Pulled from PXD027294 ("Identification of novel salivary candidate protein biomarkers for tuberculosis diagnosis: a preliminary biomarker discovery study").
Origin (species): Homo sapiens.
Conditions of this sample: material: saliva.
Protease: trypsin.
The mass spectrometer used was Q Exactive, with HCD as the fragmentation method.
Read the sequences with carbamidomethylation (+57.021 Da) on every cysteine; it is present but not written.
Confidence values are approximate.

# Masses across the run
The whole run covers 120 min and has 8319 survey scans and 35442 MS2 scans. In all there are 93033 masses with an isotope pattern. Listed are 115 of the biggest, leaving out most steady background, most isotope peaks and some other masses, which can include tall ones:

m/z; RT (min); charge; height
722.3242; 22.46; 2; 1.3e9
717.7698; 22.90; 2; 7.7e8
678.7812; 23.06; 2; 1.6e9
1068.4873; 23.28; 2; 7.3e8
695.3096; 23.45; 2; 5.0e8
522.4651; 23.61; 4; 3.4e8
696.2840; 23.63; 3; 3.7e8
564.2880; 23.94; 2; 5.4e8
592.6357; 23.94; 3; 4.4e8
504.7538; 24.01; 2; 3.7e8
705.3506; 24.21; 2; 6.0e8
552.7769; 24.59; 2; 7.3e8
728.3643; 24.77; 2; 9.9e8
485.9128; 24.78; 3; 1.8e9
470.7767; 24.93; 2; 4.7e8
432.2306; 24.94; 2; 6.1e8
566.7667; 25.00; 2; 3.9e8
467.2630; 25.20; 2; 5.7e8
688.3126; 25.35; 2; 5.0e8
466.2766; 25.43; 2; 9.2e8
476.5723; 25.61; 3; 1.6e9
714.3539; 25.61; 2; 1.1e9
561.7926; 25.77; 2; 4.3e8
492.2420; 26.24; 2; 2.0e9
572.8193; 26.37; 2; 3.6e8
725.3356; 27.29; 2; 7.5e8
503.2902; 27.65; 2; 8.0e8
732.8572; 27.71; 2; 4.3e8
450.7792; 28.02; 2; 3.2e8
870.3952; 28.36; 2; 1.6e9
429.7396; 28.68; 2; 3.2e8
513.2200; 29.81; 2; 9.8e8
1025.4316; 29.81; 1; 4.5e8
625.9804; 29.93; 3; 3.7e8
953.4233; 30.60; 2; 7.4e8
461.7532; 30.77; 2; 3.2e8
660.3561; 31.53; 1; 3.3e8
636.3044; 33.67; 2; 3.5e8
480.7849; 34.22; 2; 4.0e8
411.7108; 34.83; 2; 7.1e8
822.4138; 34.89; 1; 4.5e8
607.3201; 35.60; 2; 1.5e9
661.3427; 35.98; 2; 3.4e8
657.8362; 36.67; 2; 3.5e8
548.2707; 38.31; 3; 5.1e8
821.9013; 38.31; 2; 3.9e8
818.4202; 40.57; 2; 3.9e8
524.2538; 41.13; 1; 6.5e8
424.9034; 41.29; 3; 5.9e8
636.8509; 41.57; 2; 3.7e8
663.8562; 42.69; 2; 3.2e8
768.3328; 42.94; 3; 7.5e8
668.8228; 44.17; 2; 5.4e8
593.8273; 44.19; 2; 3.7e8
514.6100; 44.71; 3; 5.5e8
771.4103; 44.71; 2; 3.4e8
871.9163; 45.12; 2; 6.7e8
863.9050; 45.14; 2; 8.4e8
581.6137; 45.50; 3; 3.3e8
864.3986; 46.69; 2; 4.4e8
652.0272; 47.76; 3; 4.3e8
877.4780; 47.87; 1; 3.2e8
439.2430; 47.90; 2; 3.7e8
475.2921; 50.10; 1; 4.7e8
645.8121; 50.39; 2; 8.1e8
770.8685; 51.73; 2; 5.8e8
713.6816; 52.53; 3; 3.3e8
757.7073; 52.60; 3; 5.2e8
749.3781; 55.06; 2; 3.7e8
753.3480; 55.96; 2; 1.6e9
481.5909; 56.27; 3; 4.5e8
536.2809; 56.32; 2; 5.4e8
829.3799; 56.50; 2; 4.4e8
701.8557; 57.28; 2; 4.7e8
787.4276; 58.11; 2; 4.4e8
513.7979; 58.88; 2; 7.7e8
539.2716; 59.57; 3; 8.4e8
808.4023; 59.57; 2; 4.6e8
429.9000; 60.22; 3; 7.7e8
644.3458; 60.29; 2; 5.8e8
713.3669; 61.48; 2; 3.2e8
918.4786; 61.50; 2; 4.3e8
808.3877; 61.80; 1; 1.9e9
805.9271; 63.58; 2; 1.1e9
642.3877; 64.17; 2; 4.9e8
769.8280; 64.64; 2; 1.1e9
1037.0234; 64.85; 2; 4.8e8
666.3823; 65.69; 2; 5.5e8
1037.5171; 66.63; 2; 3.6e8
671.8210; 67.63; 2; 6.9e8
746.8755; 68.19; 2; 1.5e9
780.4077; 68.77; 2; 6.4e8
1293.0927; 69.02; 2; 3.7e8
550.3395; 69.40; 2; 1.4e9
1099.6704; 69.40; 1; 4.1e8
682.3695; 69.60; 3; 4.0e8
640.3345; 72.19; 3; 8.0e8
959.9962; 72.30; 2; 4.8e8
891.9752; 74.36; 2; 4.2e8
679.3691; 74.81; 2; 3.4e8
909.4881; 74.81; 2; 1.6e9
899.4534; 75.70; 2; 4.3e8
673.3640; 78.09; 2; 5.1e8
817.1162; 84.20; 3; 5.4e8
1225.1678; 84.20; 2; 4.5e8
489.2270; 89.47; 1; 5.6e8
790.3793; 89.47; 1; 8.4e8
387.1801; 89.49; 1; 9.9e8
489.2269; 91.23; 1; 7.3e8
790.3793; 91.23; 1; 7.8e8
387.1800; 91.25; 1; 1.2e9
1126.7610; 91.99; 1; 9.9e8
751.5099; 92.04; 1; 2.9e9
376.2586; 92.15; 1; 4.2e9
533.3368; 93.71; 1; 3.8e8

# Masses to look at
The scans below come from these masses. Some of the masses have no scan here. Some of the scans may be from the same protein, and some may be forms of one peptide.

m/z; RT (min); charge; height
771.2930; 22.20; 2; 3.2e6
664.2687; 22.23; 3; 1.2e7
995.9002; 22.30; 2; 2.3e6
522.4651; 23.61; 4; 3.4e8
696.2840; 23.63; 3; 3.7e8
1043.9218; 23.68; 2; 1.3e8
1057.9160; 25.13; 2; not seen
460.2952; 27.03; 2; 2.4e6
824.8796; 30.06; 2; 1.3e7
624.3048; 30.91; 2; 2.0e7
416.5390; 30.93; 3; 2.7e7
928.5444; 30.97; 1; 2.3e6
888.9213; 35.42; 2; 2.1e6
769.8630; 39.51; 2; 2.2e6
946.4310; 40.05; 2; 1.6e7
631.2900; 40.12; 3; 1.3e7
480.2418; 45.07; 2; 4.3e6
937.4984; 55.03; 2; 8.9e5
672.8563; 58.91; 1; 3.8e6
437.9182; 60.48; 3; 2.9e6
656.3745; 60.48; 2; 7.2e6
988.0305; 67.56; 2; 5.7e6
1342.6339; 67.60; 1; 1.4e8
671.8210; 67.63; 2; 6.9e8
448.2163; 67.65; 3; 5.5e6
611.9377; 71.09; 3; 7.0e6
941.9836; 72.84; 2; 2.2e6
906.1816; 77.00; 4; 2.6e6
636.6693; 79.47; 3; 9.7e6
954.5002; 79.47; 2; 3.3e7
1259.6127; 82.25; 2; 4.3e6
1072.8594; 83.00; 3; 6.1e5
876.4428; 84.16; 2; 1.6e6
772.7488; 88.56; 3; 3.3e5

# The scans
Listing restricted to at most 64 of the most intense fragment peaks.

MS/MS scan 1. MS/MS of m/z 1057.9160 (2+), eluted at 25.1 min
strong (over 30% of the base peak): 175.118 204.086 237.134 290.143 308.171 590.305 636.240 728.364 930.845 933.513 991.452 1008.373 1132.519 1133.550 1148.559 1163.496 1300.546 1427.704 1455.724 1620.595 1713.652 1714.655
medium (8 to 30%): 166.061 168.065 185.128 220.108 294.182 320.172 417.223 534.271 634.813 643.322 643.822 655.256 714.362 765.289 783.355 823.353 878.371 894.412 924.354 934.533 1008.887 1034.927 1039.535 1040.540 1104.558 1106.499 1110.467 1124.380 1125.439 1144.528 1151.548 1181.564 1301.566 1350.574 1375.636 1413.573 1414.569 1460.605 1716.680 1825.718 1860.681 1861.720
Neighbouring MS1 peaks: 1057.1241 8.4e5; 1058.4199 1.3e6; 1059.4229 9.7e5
Fragment matches: 175.118 is y(1), 237.134 is b(2), 290.143 is y(2), 636.240 is y(5), 655.256 is b(5), 765.289 is y(6), 878.371 is y(7), 930.845 is y(15)-H2O++, 991.452 is y(8), 1008.373 is y(16)++, 1106.499 is y(9), 1124.380 is b(9), 1163.496 is y(10), 1300.546 is y(11), 1350.574 is b(11), 1460.605 is y(12), 1620.595 is y(13), 1825.718 is b(15), 1860.681 is y(15)-H2O
Peptide: VHT(fo)ECCHGDLLECADDR (leaning)

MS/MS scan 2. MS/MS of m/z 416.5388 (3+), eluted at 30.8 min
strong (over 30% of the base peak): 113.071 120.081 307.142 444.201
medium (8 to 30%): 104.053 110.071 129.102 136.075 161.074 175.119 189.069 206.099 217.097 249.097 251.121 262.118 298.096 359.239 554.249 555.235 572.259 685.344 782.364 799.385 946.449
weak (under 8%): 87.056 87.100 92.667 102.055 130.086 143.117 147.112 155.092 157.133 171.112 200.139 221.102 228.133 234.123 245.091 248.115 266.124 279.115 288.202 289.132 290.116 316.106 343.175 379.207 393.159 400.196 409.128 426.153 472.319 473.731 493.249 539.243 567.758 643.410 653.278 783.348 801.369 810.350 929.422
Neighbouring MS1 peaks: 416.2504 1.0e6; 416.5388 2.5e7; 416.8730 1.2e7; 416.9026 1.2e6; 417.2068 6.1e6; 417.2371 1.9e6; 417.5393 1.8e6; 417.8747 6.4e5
Fragment matches: 87.056 is imm(N), 104.053 is imm(M), 110.071 is imm(H), 120.081 is imm(F), 129.102 is y(1)-H2O, 130.086 is y(1)-NH3, 143.117 is a(2), 147.112 is y(1), 161.074 is int. GM-CO, 171.112 is b(2), 189.069 is int. GM, 200.139 is int. NI-CO, 228.133 is int. NI, 234.123 is int. FN-CO, 251.121 is int. MF-CO, 262.118 is int. FN, 266.124 is int. QH, 279.115 is int. MF, 289.132 is y(2)-H2O, 290.116 is y(2)-NH3, 298.096 is int. HC, 307.142 is y(2), 343.175 is y(5)++, 379.207 is int. IQH, 393.159 is int. MFN, 400.196 is y(6)++, 426.153 is int. QHC, 444.201 is y(3), 473.731 is y(7)++, 493.249 is int. NIQH, 554.249 is y(4)-H2O, 555.235 is y(4)-NH3, 567.758 is y(9)++, 572.259 is y(4), 685.344 is y(5), 782.364 is y(6)-NH3, 799.385 is y(6), 929.422 is y(7)-NH3, 946.449 is y(7)
Peptide: LGMFNIQHCK (confident)

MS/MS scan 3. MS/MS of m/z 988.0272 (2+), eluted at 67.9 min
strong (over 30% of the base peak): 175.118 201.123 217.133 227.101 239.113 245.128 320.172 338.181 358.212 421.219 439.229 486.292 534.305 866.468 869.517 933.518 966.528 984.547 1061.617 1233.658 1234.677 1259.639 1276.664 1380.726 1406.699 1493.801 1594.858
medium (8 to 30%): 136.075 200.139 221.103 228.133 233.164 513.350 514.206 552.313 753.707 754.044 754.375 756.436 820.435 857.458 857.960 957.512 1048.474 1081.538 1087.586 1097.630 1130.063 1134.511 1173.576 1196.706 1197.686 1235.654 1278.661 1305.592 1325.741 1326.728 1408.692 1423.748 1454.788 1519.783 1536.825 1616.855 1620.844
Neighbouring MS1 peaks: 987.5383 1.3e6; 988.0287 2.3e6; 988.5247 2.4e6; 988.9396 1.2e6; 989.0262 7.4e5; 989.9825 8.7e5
Fragment matches: 175.118 is y(1), 201.123 is b(2), 320.172 is b(3)-H2O, 338.181 is b(3), 421.219 is b(4)-H2O, 439.229 is b(4), 534.305 is b(5)-H2O, 552.313 is b(5), 820.435 is y(7), 933.518 is y(8), 1087.586 is y(9)-NH3, 1259.639 is y(11)-NH3, 1276.664 is y(11), 1406.699 is y(12)-NH3, 1423.748 is y(12), 1519.783 is y(13)-NH3, 1536.825 is y(13), 1620.844 is y(14)-NH3
Peptide: SLHTLFGDK(carb)LCTVATLR (doubtful)

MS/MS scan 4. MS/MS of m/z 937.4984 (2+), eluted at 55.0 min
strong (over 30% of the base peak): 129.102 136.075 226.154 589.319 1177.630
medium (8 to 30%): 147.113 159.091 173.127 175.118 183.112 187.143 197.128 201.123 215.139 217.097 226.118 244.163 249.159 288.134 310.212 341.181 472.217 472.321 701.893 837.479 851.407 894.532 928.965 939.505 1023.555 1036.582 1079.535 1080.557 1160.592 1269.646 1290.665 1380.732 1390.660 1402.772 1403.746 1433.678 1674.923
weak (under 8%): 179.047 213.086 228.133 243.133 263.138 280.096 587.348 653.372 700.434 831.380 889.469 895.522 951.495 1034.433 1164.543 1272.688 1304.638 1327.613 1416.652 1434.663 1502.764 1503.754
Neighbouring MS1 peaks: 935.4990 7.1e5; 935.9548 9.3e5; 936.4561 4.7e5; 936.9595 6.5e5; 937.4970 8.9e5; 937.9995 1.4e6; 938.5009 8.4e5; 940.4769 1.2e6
Fragment matches: 159.091 is imm(W), 175.118 is y(1), 213.086 is int. DP, 226.154 is int. PK, 341.181 is int. DPK, 472.217 is b(4), 472.321 is y(4), 587.348 is y(5), 589.319 is y(11)++, 653.372 is y(12)++, 700.434 is y(6), 701.893 is y(13)++, 837.479 is y(7), 1023.555 is y(9), 1160.592 is y(11)-NH3, 1177.630 is y(11), 1269.646 is b(12)-H2O, 1402.772 is y(13)
Peptide: LGWDPKPGEGHLDALLR (confident)

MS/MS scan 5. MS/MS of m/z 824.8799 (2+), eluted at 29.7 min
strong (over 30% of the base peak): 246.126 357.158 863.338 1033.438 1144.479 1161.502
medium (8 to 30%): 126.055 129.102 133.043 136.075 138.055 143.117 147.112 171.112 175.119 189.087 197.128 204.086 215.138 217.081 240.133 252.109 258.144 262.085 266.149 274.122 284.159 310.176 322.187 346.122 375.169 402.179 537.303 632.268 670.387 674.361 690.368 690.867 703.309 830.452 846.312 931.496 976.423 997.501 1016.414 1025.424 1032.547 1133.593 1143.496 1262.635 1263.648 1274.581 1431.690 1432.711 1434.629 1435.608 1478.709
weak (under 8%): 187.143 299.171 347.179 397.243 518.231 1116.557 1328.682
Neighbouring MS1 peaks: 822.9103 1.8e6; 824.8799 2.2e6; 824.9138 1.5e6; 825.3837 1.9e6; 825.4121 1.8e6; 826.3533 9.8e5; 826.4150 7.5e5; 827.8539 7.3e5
Fragment matches: 133.043 is imm(C(cam)), 143.117 is int. GL-CO, 171.112 is int. GL, 175.119 is y(1), 187.143 is a(2), 197.128 is b(2)-H2O, 215.138 is b(2), 246.126 is int. CI-CO, 262.085 is int. TC, 274.122 is int. CI, 299.171 is int. IQG, 357.158 is b(3)-H2O, 375.169 is b(3), 402.179 is int. CIQ, 518.231 is y(4), 632.268 is y(5), 703.309 is y(6), 846.312 is y(7)-NH3, 863.338 is y(7), 976.423 is y(8), 1016.414 is y(9)-NH3, 1033.438 is y(9), 1143.496 is y(10)-H2O, 1144.479 is y(10)-NH3, 1161.502 is y(10), 1274.581 is y(11), 1434.629 is y(12)
Peptide: ITCIQGLCANNNDR (confident)

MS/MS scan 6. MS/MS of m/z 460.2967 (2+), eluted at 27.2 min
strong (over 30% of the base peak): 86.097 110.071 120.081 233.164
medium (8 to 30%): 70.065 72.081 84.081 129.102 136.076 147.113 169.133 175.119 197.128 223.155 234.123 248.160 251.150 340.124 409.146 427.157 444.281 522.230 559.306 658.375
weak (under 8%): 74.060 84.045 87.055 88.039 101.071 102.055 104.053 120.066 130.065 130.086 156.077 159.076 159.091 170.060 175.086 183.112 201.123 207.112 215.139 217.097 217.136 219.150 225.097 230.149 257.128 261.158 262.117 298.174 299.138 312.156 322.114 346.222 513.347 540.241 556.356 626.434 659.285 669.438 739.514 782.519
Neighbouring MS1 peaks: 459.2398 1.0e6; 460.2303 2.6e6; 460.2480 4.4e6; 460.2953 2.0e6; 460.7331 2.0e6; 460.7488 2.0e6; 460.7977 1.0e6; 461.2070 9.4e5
Fragment matches: 70.065 is imm(P), 72.081 is imm(V), 84.081 is imm(K-NH3), 86.097 is imm(L/I), 110.071 is imm(H), 175.119 is y(1), 223.155 is a(2), 251.150 is b(2), 346.222 is b(3)-H2O, 556.356 is y(5), 669.438 is y(6), 782.519 is y(7)
Peptide: HLIPKGVR (confident)

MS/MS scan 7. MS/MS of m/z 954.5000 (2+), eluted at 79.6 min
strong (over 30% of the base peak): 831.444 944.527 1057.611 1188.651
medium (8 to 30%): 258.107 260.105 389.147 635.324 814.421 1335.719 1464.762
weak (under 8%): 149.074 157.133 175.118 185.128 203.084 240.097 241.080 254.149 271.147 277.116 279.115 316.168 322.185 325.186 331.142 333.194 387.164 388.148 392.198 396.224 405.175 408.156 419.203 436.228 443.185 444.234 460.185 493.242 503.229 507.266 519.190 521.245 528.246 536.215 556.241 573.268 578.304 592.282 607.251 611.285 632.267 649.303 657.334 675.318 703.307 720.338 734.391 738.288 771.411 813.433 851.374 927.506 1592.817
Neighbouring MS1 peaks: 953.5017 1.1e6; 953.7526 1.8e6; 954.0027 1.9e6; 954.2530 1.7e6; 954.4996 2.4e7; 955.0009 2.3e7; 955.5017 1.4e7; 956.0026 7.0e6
Fragment matches: 157.133 is a(2), 175.118 is y(1), 185.128 is b(2), 203.084 is int. AM, 240.097 is int. QE-H2O, 254.149 is int. PVG, 258.107 is int. QE, 260.105 is int. MQ, 277.116 is int. EF, 279.115 is int. FM, 316.168 is b(3), 322.185 is y(2), 325.186 is int. PVGA, 331.142 is int. AMQ, 387.164 is int. QEF-H2O, 389.147 is int. MQE, 392.198 is int. FMI, 396.224 is int. PVGAA, 405.175 is int. QEF, 408.156 is int. EFM, 419.203 is y(3)-NH3, 436.228 is y(3), 460.185 is int. AMQE, 507.266 is y(4), 536.215 is int. MQEF, 556.241 is b(5)-NH3, 573.268 is b(5), 578.304 is y(5), 635.324 is y(6), 703.307 is b(6)-NH3, 720.338 is b(6), 734.391 is y(7), 814.421 is y(8)-NH3, 831.444 is y(8), 851.374 is b(7), 927.506 is y(9)-NH3, 944.527 is y(9), 1057.611 is y(10), 1188.651 is y(11), 1335.719 is y(12), 1464.762 is y(13), 1592.817 is y(14)
Peptide: LAMQEFMILPVGAANFR (confident)

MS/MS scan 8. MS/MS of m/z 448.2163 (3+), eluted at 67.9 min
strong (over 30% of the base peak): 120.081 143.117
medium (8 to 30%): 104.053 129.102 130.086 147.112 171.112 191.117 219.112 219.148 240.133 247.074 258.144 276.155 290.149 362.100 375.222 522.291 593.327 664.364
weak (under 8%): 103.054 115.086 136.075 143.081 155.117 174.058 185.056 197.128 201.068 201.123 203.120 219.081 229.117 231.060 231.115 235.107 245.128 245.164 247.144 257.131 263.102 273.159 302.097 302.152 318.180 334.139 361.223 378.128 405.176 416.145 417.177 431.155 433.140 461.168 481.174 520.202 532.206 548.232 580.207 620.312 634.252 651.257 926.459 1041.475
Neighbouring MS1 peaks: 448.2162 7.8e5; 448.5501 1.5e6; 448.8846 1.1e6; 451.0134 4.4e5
Fragment matches: 104.053 is imm(M), 115.086 is int. AA-CO, 120.081 is imm(F), 129.102 is y(1)-H2O, 130.086 is y(1)-NH3, 143.081 is int. AA, 143.117 is a(2), 147.112 is y(1), 171.112 is b(2), 191.117 is int. FA-CO, 201.123 is int. VE-CO, 203.120 is int. VM-CO, 219.081 is int. MD-CO, 219.112 is int. FA, 219.148 is int. FV-CO, 229.117 is int. VE, 231.060 is int. DD, 231.115 is int. VM, 235.107 is int. DF-CO, 247.074 is int. MD, 247.144 is int. FV, 258.144 is y(2)-H2O, 263.102 is int. DF, 276.155 is y(2), 290.149 is int. FAA, 302.152 is b(3), 318.180 is int. AFV, 334.139 is int. DFA, 362.100 is int. MDD, 375.222 is y(3), 378.128 is int. DDF, 405.176 is int. DFAA, 417.177 is b(4), 461.168 is int. VMDD, 522.291 is y(4), 532.206 is b(5), 593.327 is y(5), 664.364 is y(6), 926.459 is y(8)
Peptide: AVMDDFAAFVEK (confident)

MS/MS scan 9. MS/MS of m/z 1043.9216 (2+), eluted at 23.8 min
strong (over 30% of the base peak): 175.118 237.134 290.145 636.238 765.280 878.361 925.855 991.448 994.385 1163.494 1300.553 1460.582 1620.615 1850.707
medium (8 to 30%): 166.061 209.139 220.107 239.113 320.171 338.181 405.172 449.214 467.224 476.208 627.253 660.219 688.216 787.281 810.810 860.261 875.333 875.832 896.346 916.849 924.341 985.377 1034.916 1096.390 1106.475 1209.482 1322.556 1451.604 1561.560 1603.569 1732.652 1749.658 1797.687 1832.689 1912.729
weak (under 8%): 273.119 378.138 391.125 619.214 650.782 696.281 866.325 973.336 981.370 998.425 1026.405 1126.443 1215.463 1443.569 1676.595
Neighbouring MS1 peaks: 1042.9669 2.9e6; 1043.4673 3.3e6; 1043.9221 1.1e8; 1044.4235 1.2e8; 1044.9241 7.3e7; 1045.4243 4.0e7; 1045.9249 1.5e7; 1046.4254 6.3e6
Fragment matches: 175.118 is y(1), 209.139 is a(2), 237.134 is b(2), 239.113 is int. HT, 273.119 is y(2)-NH3, 290.145 is y(2), 320.171 is b(3)-H2O, 338.181 is b(3), 391.125 is int. TEC, 405.172 is y(3), 449.214 is b(4)-H2O, 467.224 is b(4), 476.208 is y(4), 619.214 is y(5)-NH3, 627.253 is b(5), 636.238 is y(5), 650.782 is y(11)++, 765.280 is y(6), 787.281 is b(6), 810.810 is y(13)++, 866.325 is y(14)-H2O++, 875.333 is y(14)++, 875.832 is y(14)++ 13C, 878.361 is y(7), 896.346 is a(7), 916.849 is y(15)-H2O++, 924.341 is b(7), 925.855 is y(15)++, 981.370 is b(8), 985.377 is y(16)-H2O++, 991.448 is y(8), 994.385 is y(16)++, 1034.916 is precursor-H2O++, 1096.390 is b(9), 1106.475 is y(9), 1163.494 is y(10), 1209.482 is b(10), 1300.553 is y(11), 1322.556 is b(11), 1443.569 is y(12)-NH3, 1451.604 is b(12), 1460.582 is y(12), 1620.615 is y(13), 1749.658 is y(14), 1797.687 is b(15), 1832.689 is y(15)-H2O, 1850.707 is y(15), 1912.729 is b(16)
Peptide: VHTECCHGDLLECADDR (confident)

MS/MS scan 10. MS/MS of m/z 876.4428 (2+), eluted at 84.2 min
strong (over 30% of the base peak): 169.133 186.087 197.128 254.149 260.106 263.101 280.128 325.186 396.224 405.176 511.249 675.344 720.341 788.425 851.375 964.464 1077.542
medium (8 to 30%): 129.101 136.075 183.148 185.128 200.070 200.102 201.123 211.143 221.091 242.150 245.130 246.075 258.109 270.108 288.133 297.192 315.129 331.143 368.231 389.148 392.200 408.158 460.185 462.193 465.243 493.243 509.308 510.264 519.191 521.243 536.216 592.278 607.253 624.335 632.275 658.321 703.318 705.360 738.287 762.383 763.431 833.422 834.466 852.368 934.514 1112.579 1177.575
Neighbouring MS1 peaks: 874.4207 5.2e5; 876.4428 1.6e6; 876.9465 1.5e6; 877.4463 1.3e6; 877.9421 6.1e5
Compared with scan 7, this peptide measures about 156.11 Da lighter. Recurring here: that scan's b(2), b(6) and b(7). Shifted by that mass: scan 7's y(8) to 675.344 (y(7) here), y(9) to 788.425 (y(8) here).
Fragment matches: 185.128 is b(2), 200.102 is int. GAA, 254.149 is int. PVG, 263.101 is y(2)-NH3, 280.128 is y(2), 325.186 is int. PVGA, 331.143 is int. AMQ, 389.148 is int. MQE, 392.200 is int. FMI, 396.224 is int. PVGAA, 405.176 is y(4)-NH3, 408.158 is int. EFM, 460.185 is int. AMQE, 462.193 is y(5)-NH3, 510.264 is int. PVGAAN, 521.243 is int. EFMI, 536.216 is int. MQEF, 658.321 is y(7)-NH3, 675.344 is y(7), 703.318 is b(6)-NH3, 720.341 is b(6), 788.425 is y(8), 851.375 is b(7), 964.464 is b(8), 1077.542 is b(9)
Peptide: LAMQEFMILPVGAANF (fairly confident)

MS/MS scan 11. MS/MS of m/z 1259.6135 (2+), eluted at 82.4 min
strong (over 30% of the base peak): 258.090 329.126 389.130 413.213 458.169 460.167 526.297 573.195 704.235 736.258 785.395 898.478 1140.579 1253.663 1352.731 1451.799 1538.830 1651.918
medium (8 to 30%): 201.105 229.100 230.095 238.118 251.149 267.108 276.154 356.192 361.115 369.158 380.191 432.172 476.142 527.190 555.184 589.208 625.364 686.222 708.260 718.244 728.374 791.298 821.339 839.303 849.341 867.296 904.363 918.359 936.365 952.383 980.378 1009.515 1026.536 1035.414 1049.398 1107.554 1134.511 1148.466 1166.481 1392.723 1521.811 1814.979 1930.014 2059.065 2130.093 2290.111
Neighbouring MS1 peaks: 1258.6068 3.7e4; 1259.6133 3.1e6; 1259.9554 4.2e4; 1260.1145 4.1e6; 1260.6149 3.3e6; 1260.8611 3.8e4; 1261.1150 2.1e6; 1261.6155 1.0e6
Fragment matches: 201.105 is a(2), 229.100 is b(2), 230.095 is int. PC-CO, 251.149 is int. LH, 258.090 is int. PC, 267.108 is int. HE, 276.154 is y(2), 329.126 is int. PCA, 356.192 is int. LNQ, 361.115 is int. CAE, 380.191 is int. LHE, 389.130 is b(3), 413.213 is y(3), 432.172 is a(4), 458.169 is int. PCAE, 460.167 is b(4), 476.142 is int. CAED, 526.297 is y(4), 573.195 is int. PCAED, 589.208 is b(5), 625.364 is y(5), 686.222 is b(6)-H2O, 704.235 is b(6), 736.258 is int. PCAEDY, 785.395 is y(6), 839.303 is a(7), 867.296 is b(7), 898.478 is y(7), 952.383 is a(8), 980.378 is b(8), 1009.515 is y(8)-NH3, 1026.536 is y(8), 1049.398 is b(9)-H2O, 1140.579 is y(9), 1148.466 is b(10)-H2O, 1166.481 is b(10), 1253.663 is y(10), 1352.731 is y(11), 1451.799 is y(12), 1521.811 is y(13)-NH3, 1538.830 is y(13), 1651.918 is y(14), 1814.979 is y(15), 1930.014 is y(16), 2130.093 is y(18), 2290.111 is y(19)
Peptide: MPCAEDYLSVVLNQLCVLHEK (confident)

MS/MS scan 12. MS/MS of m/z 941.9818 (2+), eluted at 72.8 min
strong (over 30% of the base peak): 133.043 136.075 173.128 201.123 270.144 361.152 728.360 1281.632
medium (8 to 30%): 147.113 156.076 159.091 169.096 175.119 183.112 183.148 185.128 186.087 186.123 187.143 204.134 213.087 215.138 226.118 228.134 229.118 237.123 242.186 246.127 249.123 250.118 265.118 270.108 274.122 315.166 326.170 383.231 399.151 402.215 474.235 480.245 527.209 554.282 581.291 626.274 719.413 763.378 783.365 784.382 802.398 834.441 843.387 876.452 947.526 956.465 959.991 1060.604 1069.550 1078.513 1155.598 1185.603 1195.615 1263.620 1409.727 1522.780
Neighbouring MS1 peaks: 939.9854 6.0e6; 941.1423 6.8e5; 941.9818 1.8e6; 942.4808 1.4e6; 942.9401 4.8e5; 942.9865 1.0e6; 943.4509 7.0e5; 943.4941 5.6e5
Fragment matches: 133.043 is imm(C(cam)), 147.113 is y(1), 173.128 is a(2), 183.112 is b(2)-H2O, 186.123 is y(2)-H2O, 201.123 is b(2), 204.134 is y(2), 213.087 is int. PD, 229.118 is int. DL, 242.186 is int. LK, 246.127 is int. LC-CO, 249.123 is int. FT, 274.122 is int. LC, 315.166 is y(3)-H2O, 326.170 is int. PDL, 361.152 is b(3), 402.215 is int. CLK, 474.235 is b(4), 480.245 is y(4), 554.282 is int. PDLLD, 581.291 is y(5), 728.360 is y(6), 843.387 is y(7), 956.465 is y(8), 1069.550 is y(9), 1155.598 is b(10), 1263.620 is y(11)-H2O, 1281.632 is y(11), 1409.727 is y(12)
Peptide: SLCLKPDLLDFTFEGK (confident)

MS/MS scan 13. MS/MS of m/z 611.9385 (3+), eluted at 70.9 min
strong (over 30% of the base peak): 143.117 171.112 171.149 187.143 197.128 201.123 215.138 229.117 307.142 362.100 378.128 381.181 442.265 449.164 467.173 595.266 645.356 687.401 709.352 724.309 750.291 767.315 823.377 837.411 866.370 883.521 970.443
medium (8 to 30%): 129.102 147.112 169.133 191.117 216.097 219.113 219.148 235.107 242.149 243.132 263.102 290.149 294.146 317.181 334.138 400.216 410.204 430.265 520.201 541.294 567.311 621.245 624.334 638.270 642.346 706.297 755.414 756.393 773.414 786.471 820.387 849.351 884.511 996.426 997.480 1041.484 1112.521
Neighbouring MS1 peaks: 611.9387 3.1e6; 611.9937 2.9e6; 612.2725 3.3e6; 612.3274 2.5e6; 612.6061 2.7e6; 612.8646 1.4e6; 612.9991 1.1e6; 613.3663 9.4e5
Fragment matches: none
Peptide: none found

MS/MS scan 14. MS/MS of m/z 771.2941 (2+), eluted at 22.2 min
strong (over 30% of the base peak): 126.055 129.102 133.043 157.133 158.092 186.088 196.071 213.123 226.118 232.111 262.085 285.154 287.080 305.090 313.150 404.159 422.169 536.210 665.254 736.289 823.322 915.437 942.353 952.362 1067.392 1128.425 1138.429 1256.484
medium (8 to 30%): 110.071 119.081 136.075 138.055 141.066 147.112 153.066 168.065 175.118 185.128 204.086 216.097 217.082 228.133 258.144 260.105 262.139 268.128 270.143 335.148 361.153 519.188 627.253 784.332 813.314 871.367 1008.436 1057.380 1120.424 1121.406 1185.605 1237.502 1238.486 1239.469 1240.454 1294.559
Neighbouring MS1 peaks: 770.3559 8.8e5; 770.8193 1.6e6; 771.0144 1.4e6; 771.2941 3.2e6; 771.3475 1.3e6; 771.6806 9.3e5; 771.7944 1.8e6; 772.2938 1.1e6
Fragment matches: 129.102 is y(1)-H2O, 133.043 is imm(C(cam)), 147.112 is y(1), 262.139 is y(2), 287.080 is b(2)-H2O, 305.090 is b(2), 404.159 is b(3), 422.169 is y(3), 519.188 is y(4)-NH3, 536.210 is y(4), 665.254 is y(5), 736.289 is y(6), 823.322 is y(7), 952.362 is y(8), 1067.392 is y(9), 1120.424 is b(10), 1121.406 is y(10)-NH3, 1138.429 is y(10), 1237.502 is y(11)
Peptide: (carb)-TCVADESAENCDK (fairly confident)

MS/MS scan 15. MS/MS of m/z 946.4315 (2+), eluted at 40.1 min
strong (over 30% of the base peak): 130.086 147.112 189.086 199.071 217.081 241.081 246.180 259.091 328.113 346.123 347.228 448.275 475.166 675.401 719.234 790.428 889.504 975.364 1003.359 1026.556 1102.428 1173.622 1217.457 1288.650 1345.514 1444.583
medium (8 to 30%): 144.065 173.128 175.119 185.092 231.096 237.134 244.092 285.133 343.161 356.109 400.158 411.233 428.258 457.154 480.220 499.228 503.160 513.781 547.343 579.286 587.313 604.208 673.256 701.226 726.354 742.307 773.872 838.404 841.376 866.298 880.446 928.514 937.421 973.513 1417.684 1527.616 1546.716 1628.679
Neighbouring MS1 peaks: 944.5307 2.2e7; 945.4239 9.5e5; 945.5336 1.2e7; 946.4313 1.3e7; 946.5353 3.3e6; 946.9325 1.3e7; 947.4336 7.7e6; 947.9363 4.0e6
Fragment matches: 130.086 is y(1)-NH3, 147.112 is y(1), 189.086 is a(2), 199.071 is b(2)-H2O, 217.081 is b(2), 231.096 is int. TE, 237.134 is int. HV, 241.081 is int. EE-H2O, 244.092 is int. DQ, 246.180 is y(2), 259.091 is int. EE, 285.133 is int. FH, 328.113 is b(3)-H2O, 343.161 is int. VDQ, 346.123 is b(3), 347.228 is y(3), 400.158 is int. DFH, 448.275 is y(4), 457.154 is b(4)-H2O, 475.166 is b(4), 480.220 is int. HVDQ, 499.228 is int. DFHV, 503.160 is int. EEED, 513.781 is y(9)++, 547.343 is y(5), 587.313 is y(10)++, 604.208 is b(5), 673.256 is b(11)++, 675.401 is y(6), 701.226 is b(6)-H2O, 719.234 is b(6), 773.872 is y(13)++, 790.428 is y(7), 866.298 is b(7), 889.504 is y(8), 937.421 is precursor-H2O++, 975.364 is a(8), 1003.359 is b(8), 1026.556 is y(9), 1102.428 is b(9), 1173.622 is y(10), 1217.457 is b(10), 1288.650 is y(11), 1345.514 is b(11), 1417.684 is y(12), 1444.583 is b(12), 1527.616 is b(13)-H2O, 1628.679 is b(14)-H2O
Peptide: DTEEEDFHVDQVTTVK (confident)

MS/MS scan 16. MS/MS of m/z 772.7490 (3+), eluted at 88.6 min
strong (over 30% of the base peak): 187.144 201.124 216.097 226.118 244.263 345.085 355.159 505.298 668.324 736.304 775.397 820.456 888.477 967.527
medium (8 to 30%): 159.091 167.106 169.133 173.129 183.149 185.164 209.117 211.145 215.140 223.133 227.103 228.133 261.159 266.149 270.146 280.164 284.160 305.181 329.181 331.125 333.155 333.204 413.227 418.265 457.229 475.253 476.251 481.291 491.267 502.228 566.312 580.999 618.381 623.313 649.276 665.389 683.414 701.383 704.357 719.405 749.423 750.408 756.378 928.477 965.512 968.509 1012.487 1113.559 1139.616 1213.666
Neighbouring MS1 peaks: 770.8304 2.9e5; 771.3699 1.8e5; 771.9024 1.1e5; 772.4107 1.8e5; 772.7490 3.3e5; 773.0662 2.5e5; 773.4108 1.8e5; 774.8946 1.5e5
Fragment matches: 201.124 is y(4)-NH3++, 216.097 is b(2), 266.149 is int. SPV-H2O, 284.160 is int. SPV, 305.181 is y(3), 329.181 is b(3), 418.265 is y(4), 476.251 is b(4), 505.298 is y(5), 618.381 is y(6), 623.313 is b(5), 749.423 is y(7), 820.456 is y(8), 967.527 is y(9), 1139.616 is y(11)
Peptide: TNIFFSPVSIATAFAMLSLGTK (confident)

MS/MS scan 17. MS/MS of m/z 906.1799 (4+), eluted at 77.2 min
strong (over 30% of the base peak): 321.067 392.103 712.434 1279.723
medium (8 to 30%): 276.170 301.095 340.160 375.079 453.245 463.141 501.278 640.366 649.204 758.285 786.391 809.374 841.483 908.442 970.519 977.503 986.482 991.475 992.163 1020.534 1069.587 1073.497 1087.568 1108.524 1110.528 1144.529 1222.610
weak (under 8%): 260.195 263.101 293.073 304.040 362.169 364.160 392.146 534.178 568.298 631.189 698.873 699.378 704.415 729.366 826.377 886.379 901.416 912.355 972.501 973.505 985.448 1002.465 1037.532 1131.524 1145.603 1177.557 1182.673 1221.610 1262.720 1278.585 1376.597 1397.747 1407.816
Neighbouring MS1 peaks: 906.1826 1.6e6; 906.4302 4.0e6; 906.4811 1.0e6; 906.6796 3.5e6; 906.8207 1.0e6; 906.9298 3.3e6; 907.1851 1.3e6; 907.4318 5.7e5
Fragment matches: 260.195 is y(2), 263.101 is int. FD, 276.170 is int. FK, 293.073 is a(2), 321.067 is b(2), 340.160 is int. PQN, 362.169 is int. VFD, 364.160 is int. PHE, 392.103 is b(3), 392.146 is int. FDE, 453.245 is int. PQNL, 463.141 is b(4), 534.178 is b(5), 568.298 is int. PLVEE, 631.189 is b(6)-H2O, 640.366 is y(11)++, 649.204 is b(6), 704.415 is y(12)++, 712.434 is y(6), 758.285 is int. PHECYA, 841.483 is y(7), 970.519 is y(8), 973.505 is y(16)++, 1069.587 is y(9), 1182.673 is y(10), 1279.723 is y(11), 1407.816 is y(12)
Peptide: CCAAADPHECYAK(carb)VFDEFKPLVEEPQNLIK (leaning)

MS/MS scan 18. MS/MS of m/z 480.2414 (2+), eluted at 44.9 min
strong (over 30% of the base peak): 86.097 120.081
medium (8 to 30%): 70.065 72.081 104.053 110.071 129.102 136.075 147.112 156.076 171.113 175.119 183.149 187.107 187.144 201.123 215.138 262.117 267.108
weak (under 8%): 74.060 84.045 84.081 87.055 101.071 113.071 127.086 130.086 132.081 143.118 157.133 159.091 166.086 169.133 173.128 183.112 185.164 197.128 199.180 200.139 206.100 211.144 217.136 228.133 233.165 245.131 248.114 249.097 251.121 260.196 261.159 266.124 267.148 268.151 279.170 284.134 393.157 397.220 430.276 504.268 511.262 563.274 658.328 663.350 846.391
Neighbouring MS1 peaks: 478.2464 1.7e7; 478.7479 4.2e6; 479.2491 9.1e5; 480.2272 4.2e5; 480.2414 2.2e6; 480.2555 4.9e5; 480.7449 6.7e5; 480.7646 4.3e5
Compared with scan 2, this peptide measures about 288.13 Da lighter. Recurring here: that scan's b(2). Moved by the same mass: that scan's y(3) to 156.076 (y(1) here), y(4) to 284.134 (y(2) here), y(5) to 397.220 (y(3) here), y(6) to 511.262 (y(4) here), y(7) to 658.328 (y(5) here).
Fragment matches: 84.045 is imm(Q-NH3), 86.097 is imm(L/I), 87.055 is imm(N), 101.071 is imm(Q), 104.053 is imm(M), 110.071 is imm(H), 120.081 is imm(F), 143.118 is a(2), 156.076 is y(1), 171.113 is b(2), 200.139 is int. NI-CO, 228.133 is int. NI, 262.117 is int. FN, 266.124 is y(2)-H2O, 267.108 is y(2)-NH3, 284.134 is y(2), 393.157 is int. MFN, 397.220 is y(3), 511.262 is y(4), 658.328 is y(5), 846.391 is y(7)
Peptide: LGMFNIQH (confident)

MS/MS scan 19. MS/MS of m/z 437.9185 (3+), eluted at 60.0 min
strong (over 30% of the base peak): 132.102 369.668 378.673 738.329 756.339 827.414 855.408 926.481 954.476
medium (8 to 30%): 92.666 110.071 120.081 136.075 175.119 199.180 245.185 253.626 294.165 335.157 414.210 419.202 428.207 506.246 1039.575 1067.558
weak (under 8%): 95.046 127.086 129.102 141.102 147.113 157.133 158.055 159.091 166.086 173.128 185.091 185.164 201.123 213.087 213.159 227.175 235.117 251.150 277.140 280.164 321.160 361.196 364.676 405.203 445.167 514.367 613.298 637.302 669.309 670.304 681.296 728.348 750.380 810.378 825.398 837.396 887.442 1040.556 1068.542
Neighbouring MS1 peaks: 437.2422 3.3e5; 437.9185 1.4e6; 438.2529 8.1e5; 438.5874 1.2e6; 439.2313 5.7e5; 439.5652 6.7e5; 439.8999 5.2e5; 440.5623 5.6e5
Fragment matches: 110.071 is imm(H), 132.102 is y(1), 136.075 is imm(Y), 185.091 is int. PD-CO, 185.164 is int. VL-CO, 213.087 is int. PD, 213.159 is int. VL, 227.175 is y(2)-H2O, 235.117 is int. HP, 245.185 is y(2), 253.626 is b(4)++, 277.140 is b(2)-NH3, 294.165 is b(2), 335.157 is b(5)++, 369.668 is b(6)-H2O++, 378.673 is b(6)++, 419.202 is b(7)-H2O++, 428.207 is b(7)++, 506.246 is b(4), 669.309 is b(5), 728.348 is a(6), 738.329 is b(6)-H2O, 756.339 is b(6), 827.414 is a(7), 837.396 is b(7)-H2O, 855.408 is b(7), 926.481 is a(8), 954.476 is b(8), 1067.558 is b(9)
Peptide: RHPDYSVVLLL (confident)

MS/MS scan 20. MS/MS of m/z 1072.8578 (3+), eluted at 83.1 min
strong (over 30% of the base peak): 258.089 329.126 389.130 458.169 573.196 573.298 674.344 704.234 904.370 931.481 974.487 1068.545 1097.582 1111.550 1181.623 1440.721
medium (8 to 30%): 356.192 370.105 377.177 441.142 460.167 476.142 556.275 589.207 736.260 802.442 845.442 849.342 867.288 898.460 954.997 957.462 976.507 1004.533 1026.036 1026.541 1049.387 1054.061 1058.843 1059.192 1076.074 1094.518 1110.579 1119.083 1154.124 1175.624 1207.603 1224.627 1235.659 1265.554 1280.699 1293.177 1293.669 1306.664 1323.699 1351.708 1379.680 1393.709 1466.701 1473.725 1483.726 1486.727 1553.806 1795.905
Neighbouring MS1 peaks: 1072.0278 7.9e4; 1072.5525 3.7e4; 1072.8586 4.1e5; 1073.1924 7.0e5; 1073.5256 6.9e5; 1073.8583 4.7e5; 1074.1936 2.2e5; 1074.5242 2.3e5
Fragment matches: none
Peptide: not identified

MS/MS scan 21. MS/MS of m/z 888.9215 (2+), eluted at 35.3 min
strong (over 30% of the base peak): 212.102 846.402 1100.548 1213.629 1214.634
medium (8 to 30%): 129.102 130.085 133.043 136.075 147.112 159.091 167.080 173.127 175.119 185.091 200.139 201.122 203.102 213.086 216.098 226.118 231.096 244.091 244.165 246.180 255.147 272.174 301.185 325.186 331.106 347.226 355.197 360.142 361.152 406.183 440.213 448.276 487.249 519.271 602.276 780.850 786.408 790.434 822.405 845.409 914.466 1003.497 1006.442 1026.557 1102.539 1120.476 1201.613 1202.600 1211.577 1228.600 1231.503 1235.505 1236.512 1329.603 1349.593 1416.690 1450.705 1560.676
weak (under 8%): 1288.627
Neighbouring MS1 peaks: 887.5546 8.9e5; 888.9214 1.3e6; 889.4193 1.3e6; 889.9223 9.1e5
Compared with scan 15, this peptide measures about 115.02 Da lighter. The peaks in common include that scan's y(1), y(2), y(3), y(4), y(7) and y(9). Moved by the same mass: that scan's b(3) to 231.096 (b(2) here), b(4) to 360.142 (b(3) here).
Fragment matches: 129.102 is y(1)-H2O, 130.085 is y(1)-NH3, 147.112 is y(1), 203.102 is a(2), 213.086 is b(2)-H2O, 231.096 is b(2), 246.180 is y(2), 347.226 is y(3), 360.142 is b(3), 448.276 is y(4), 790.434 is y(7), 1026.557 is y(9)
Peptide: TEEEDFHVDQVTTVK (fairly confident)

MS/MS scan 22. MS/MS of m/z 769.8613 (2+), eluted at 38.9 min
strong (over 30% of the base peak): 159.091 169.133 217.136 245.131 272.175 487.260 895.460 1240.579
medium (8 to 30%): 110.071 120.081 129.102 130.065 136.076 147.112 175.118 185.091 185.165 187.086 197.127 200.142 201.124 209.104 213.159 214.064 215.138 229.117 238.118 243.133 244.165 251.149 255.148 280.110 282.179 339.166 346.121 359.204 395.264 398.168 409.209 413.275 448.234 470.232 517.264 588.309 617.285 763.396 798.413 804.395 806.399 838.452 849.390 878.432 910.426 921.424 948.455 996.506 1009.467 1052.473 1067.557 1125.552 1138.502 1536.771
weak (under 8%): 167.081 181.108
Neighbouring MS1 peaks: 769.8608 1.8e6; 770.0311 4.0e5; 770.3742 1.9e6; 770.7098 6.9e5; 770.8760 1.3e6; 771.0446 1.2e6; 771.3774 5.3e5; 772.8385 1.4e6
Fragment matches: 129.102 is y(1)-H2O, 147.112 is y(1), 217.136 is a(2), 245.131 is b(2), 487.260 is b(4), 806.399 is y(7), 921.424 is y(8), 1052.473 is y(9)
Peptide: LMIEMDGTENK(carb)SK (tentative)

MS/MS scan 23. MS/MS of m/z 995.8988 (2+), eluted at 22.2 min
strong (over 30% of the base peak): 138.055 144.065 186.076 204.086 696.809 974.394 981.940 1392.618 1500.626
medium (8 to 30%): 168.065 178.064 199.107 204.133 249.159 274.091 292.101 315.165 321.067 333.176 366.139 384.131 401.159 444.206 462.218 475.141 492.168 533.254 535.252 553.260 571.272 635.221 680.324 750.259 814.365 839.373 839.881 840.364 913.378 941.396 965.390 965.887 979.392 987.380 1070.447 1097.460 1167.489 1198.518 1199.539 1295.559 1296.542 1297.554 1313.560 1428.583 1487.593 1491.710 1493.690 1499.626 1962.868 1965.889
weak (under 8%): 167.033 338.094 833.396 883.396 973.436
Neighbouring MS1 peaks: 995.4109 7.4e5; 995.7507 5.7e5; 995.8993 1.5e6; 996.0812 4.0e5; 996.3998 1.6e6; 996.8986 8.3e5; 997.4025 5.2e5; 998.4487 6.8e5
Fragment matches: 204.133 is y(2), 315.165 is y(3)-H2O, 321.067 is b(2), 333.176 is y(3), 444.206 is y(4)-H2O, 462.218 is y(4), 475.141 is b(3)-NH3, 492.168 is b(3), 533.254 is y(5), 680.324 is y(6), 941.396 is y(8), 987.380 is precursor-NH3++, 1070.447 is y(9), 1295.559 is y(11)-H2O, 1296.542 is y(11)-NH3, 1297.554 is y(11)-NH3 13C, 1313.560 is y(11), 1428.583 is y(12), 1499.626 is y(13), 1500.626 is y(13) 13C
Peptide: CCK(carb)ADDKETCFAEEGK (fairly confident)

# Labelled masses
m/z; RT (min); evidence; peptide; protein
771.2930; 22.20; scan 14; (carb)-TCVADESAENCDK; ALB
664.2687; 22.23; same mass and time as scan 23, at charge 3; CCK(carb)ADDKETCFAEEGK; ALB
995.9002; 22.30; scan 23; CCK(carb)ADDKETCFAEEGK; ALB
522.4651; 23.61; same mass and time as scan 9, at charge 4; VHTECCHGDLLECADDR; ALB
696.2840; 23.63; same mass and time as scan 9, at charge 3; VHTECCHGDLLECADDR; ALB
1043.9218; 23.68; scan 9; VHTECCHGDLLECADDR; ALB
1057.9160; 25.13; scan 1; VHT(fo)ECCHGDLLECADDR (uncertain); ALB, if the peptide is right
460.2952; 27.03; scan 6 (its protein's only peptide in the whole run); HLIPKGVR; PRDM2 (rests on one peptide)
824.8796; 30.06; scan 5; ITCIQGLCANNNDR; TCN1
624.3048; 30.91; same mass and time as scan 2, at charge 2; LGMFNIQHCK; SERPINA1
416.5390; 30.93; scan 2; LGMFNIQHCK; SERPINA1
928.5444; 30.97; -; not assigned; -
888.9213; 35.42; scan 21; TEEEDFHVDQVTTVK; SERPINA1
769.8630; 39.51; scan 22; LMIEMDGTENK(carb)SK (only a guess); ENO1, if the peptide is right
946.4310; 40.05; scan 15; DTEEEDFHVDQVTTVK; SERPINA1
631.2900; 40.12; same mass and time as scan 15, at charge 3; DTEEEDFHVDQVTTVK; SERPINA1
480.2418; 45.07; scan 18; LGMFNIQH; SERPINA1
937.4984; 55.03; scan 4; LGWDPKPGEGHLDALLR; NPEPPS
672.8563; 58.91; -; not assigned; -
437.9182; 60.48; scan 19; RHPDYSVVLLL; ALB
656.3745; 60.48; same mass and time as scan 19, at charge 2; RHPDYSVVLLL; ALB
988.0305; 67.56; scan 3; SLHTLFGDK(carb)LCTVATLR (only a guess); ALB, if the peptide is right
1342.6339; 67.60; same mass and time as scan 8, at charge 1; AVMDDFAAFVEK; ALB
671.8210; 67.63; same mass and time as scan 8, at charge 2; AVMDDFAAFVEK; ALB
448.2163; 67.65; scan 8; AVMDDFAAFVEK; ALB
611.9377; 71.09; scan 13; not assigned; -
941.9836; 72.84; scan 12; SLCLKPDLLDFTFEGK; NPEPPS (or a close relative)
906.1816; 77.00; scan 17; CCAAADPHECYAK(carb)VFDEFKPLVEEPQNLIK (uncertain); ALB, if the peptide is right
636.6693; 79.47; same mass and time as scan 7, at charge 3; LAMQEFMILPVGAANFR; ENO1
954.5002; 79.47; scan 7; LAMQEFMILPVGAANFR; ENO1
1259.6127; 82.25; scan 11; MPCAEDYLSVVLNQLCVLHEK; ALB
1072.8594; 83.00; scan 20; not assigned; -
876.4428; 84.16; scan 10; LAMQEFMILPVGAANF; ENO1
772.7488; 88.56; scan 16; TNIFFSPVSIATAFAMLSLGTK; SERPINA1

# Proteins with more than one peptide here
- Scans 2, 15, 16, 18 and 21: 5 peptides of Alpha-1-antitrypsin (SERPINA1, P01009). These scans cover residues 72-93, 226-241 and 248-257 of its 418 residues.
- Scans 4 and 12: 2 peptides of Puromycin-sensitive aminopeptidase (NPEPPS, P55786). These scans cover residues 64-79 and 690-706 of its 919 residues. 1 of the peptides could also come from a close relative.
- Scans 7 and 10: 2 peptides of Alpha-enolase (ENO1, P06733). These scans cover residues 163-179 of its 434 residues. Scan 22 may belong here too.
- Scans 8, 9, 11, 14, 19 and 23: 6 peptides of Albumin (ALB, P02768). These scans cover residues 76-88, 265-281, 361-371, 470-490 and 570-597 of its 609 residues. Scans 1, 3 and 17 may belong here too.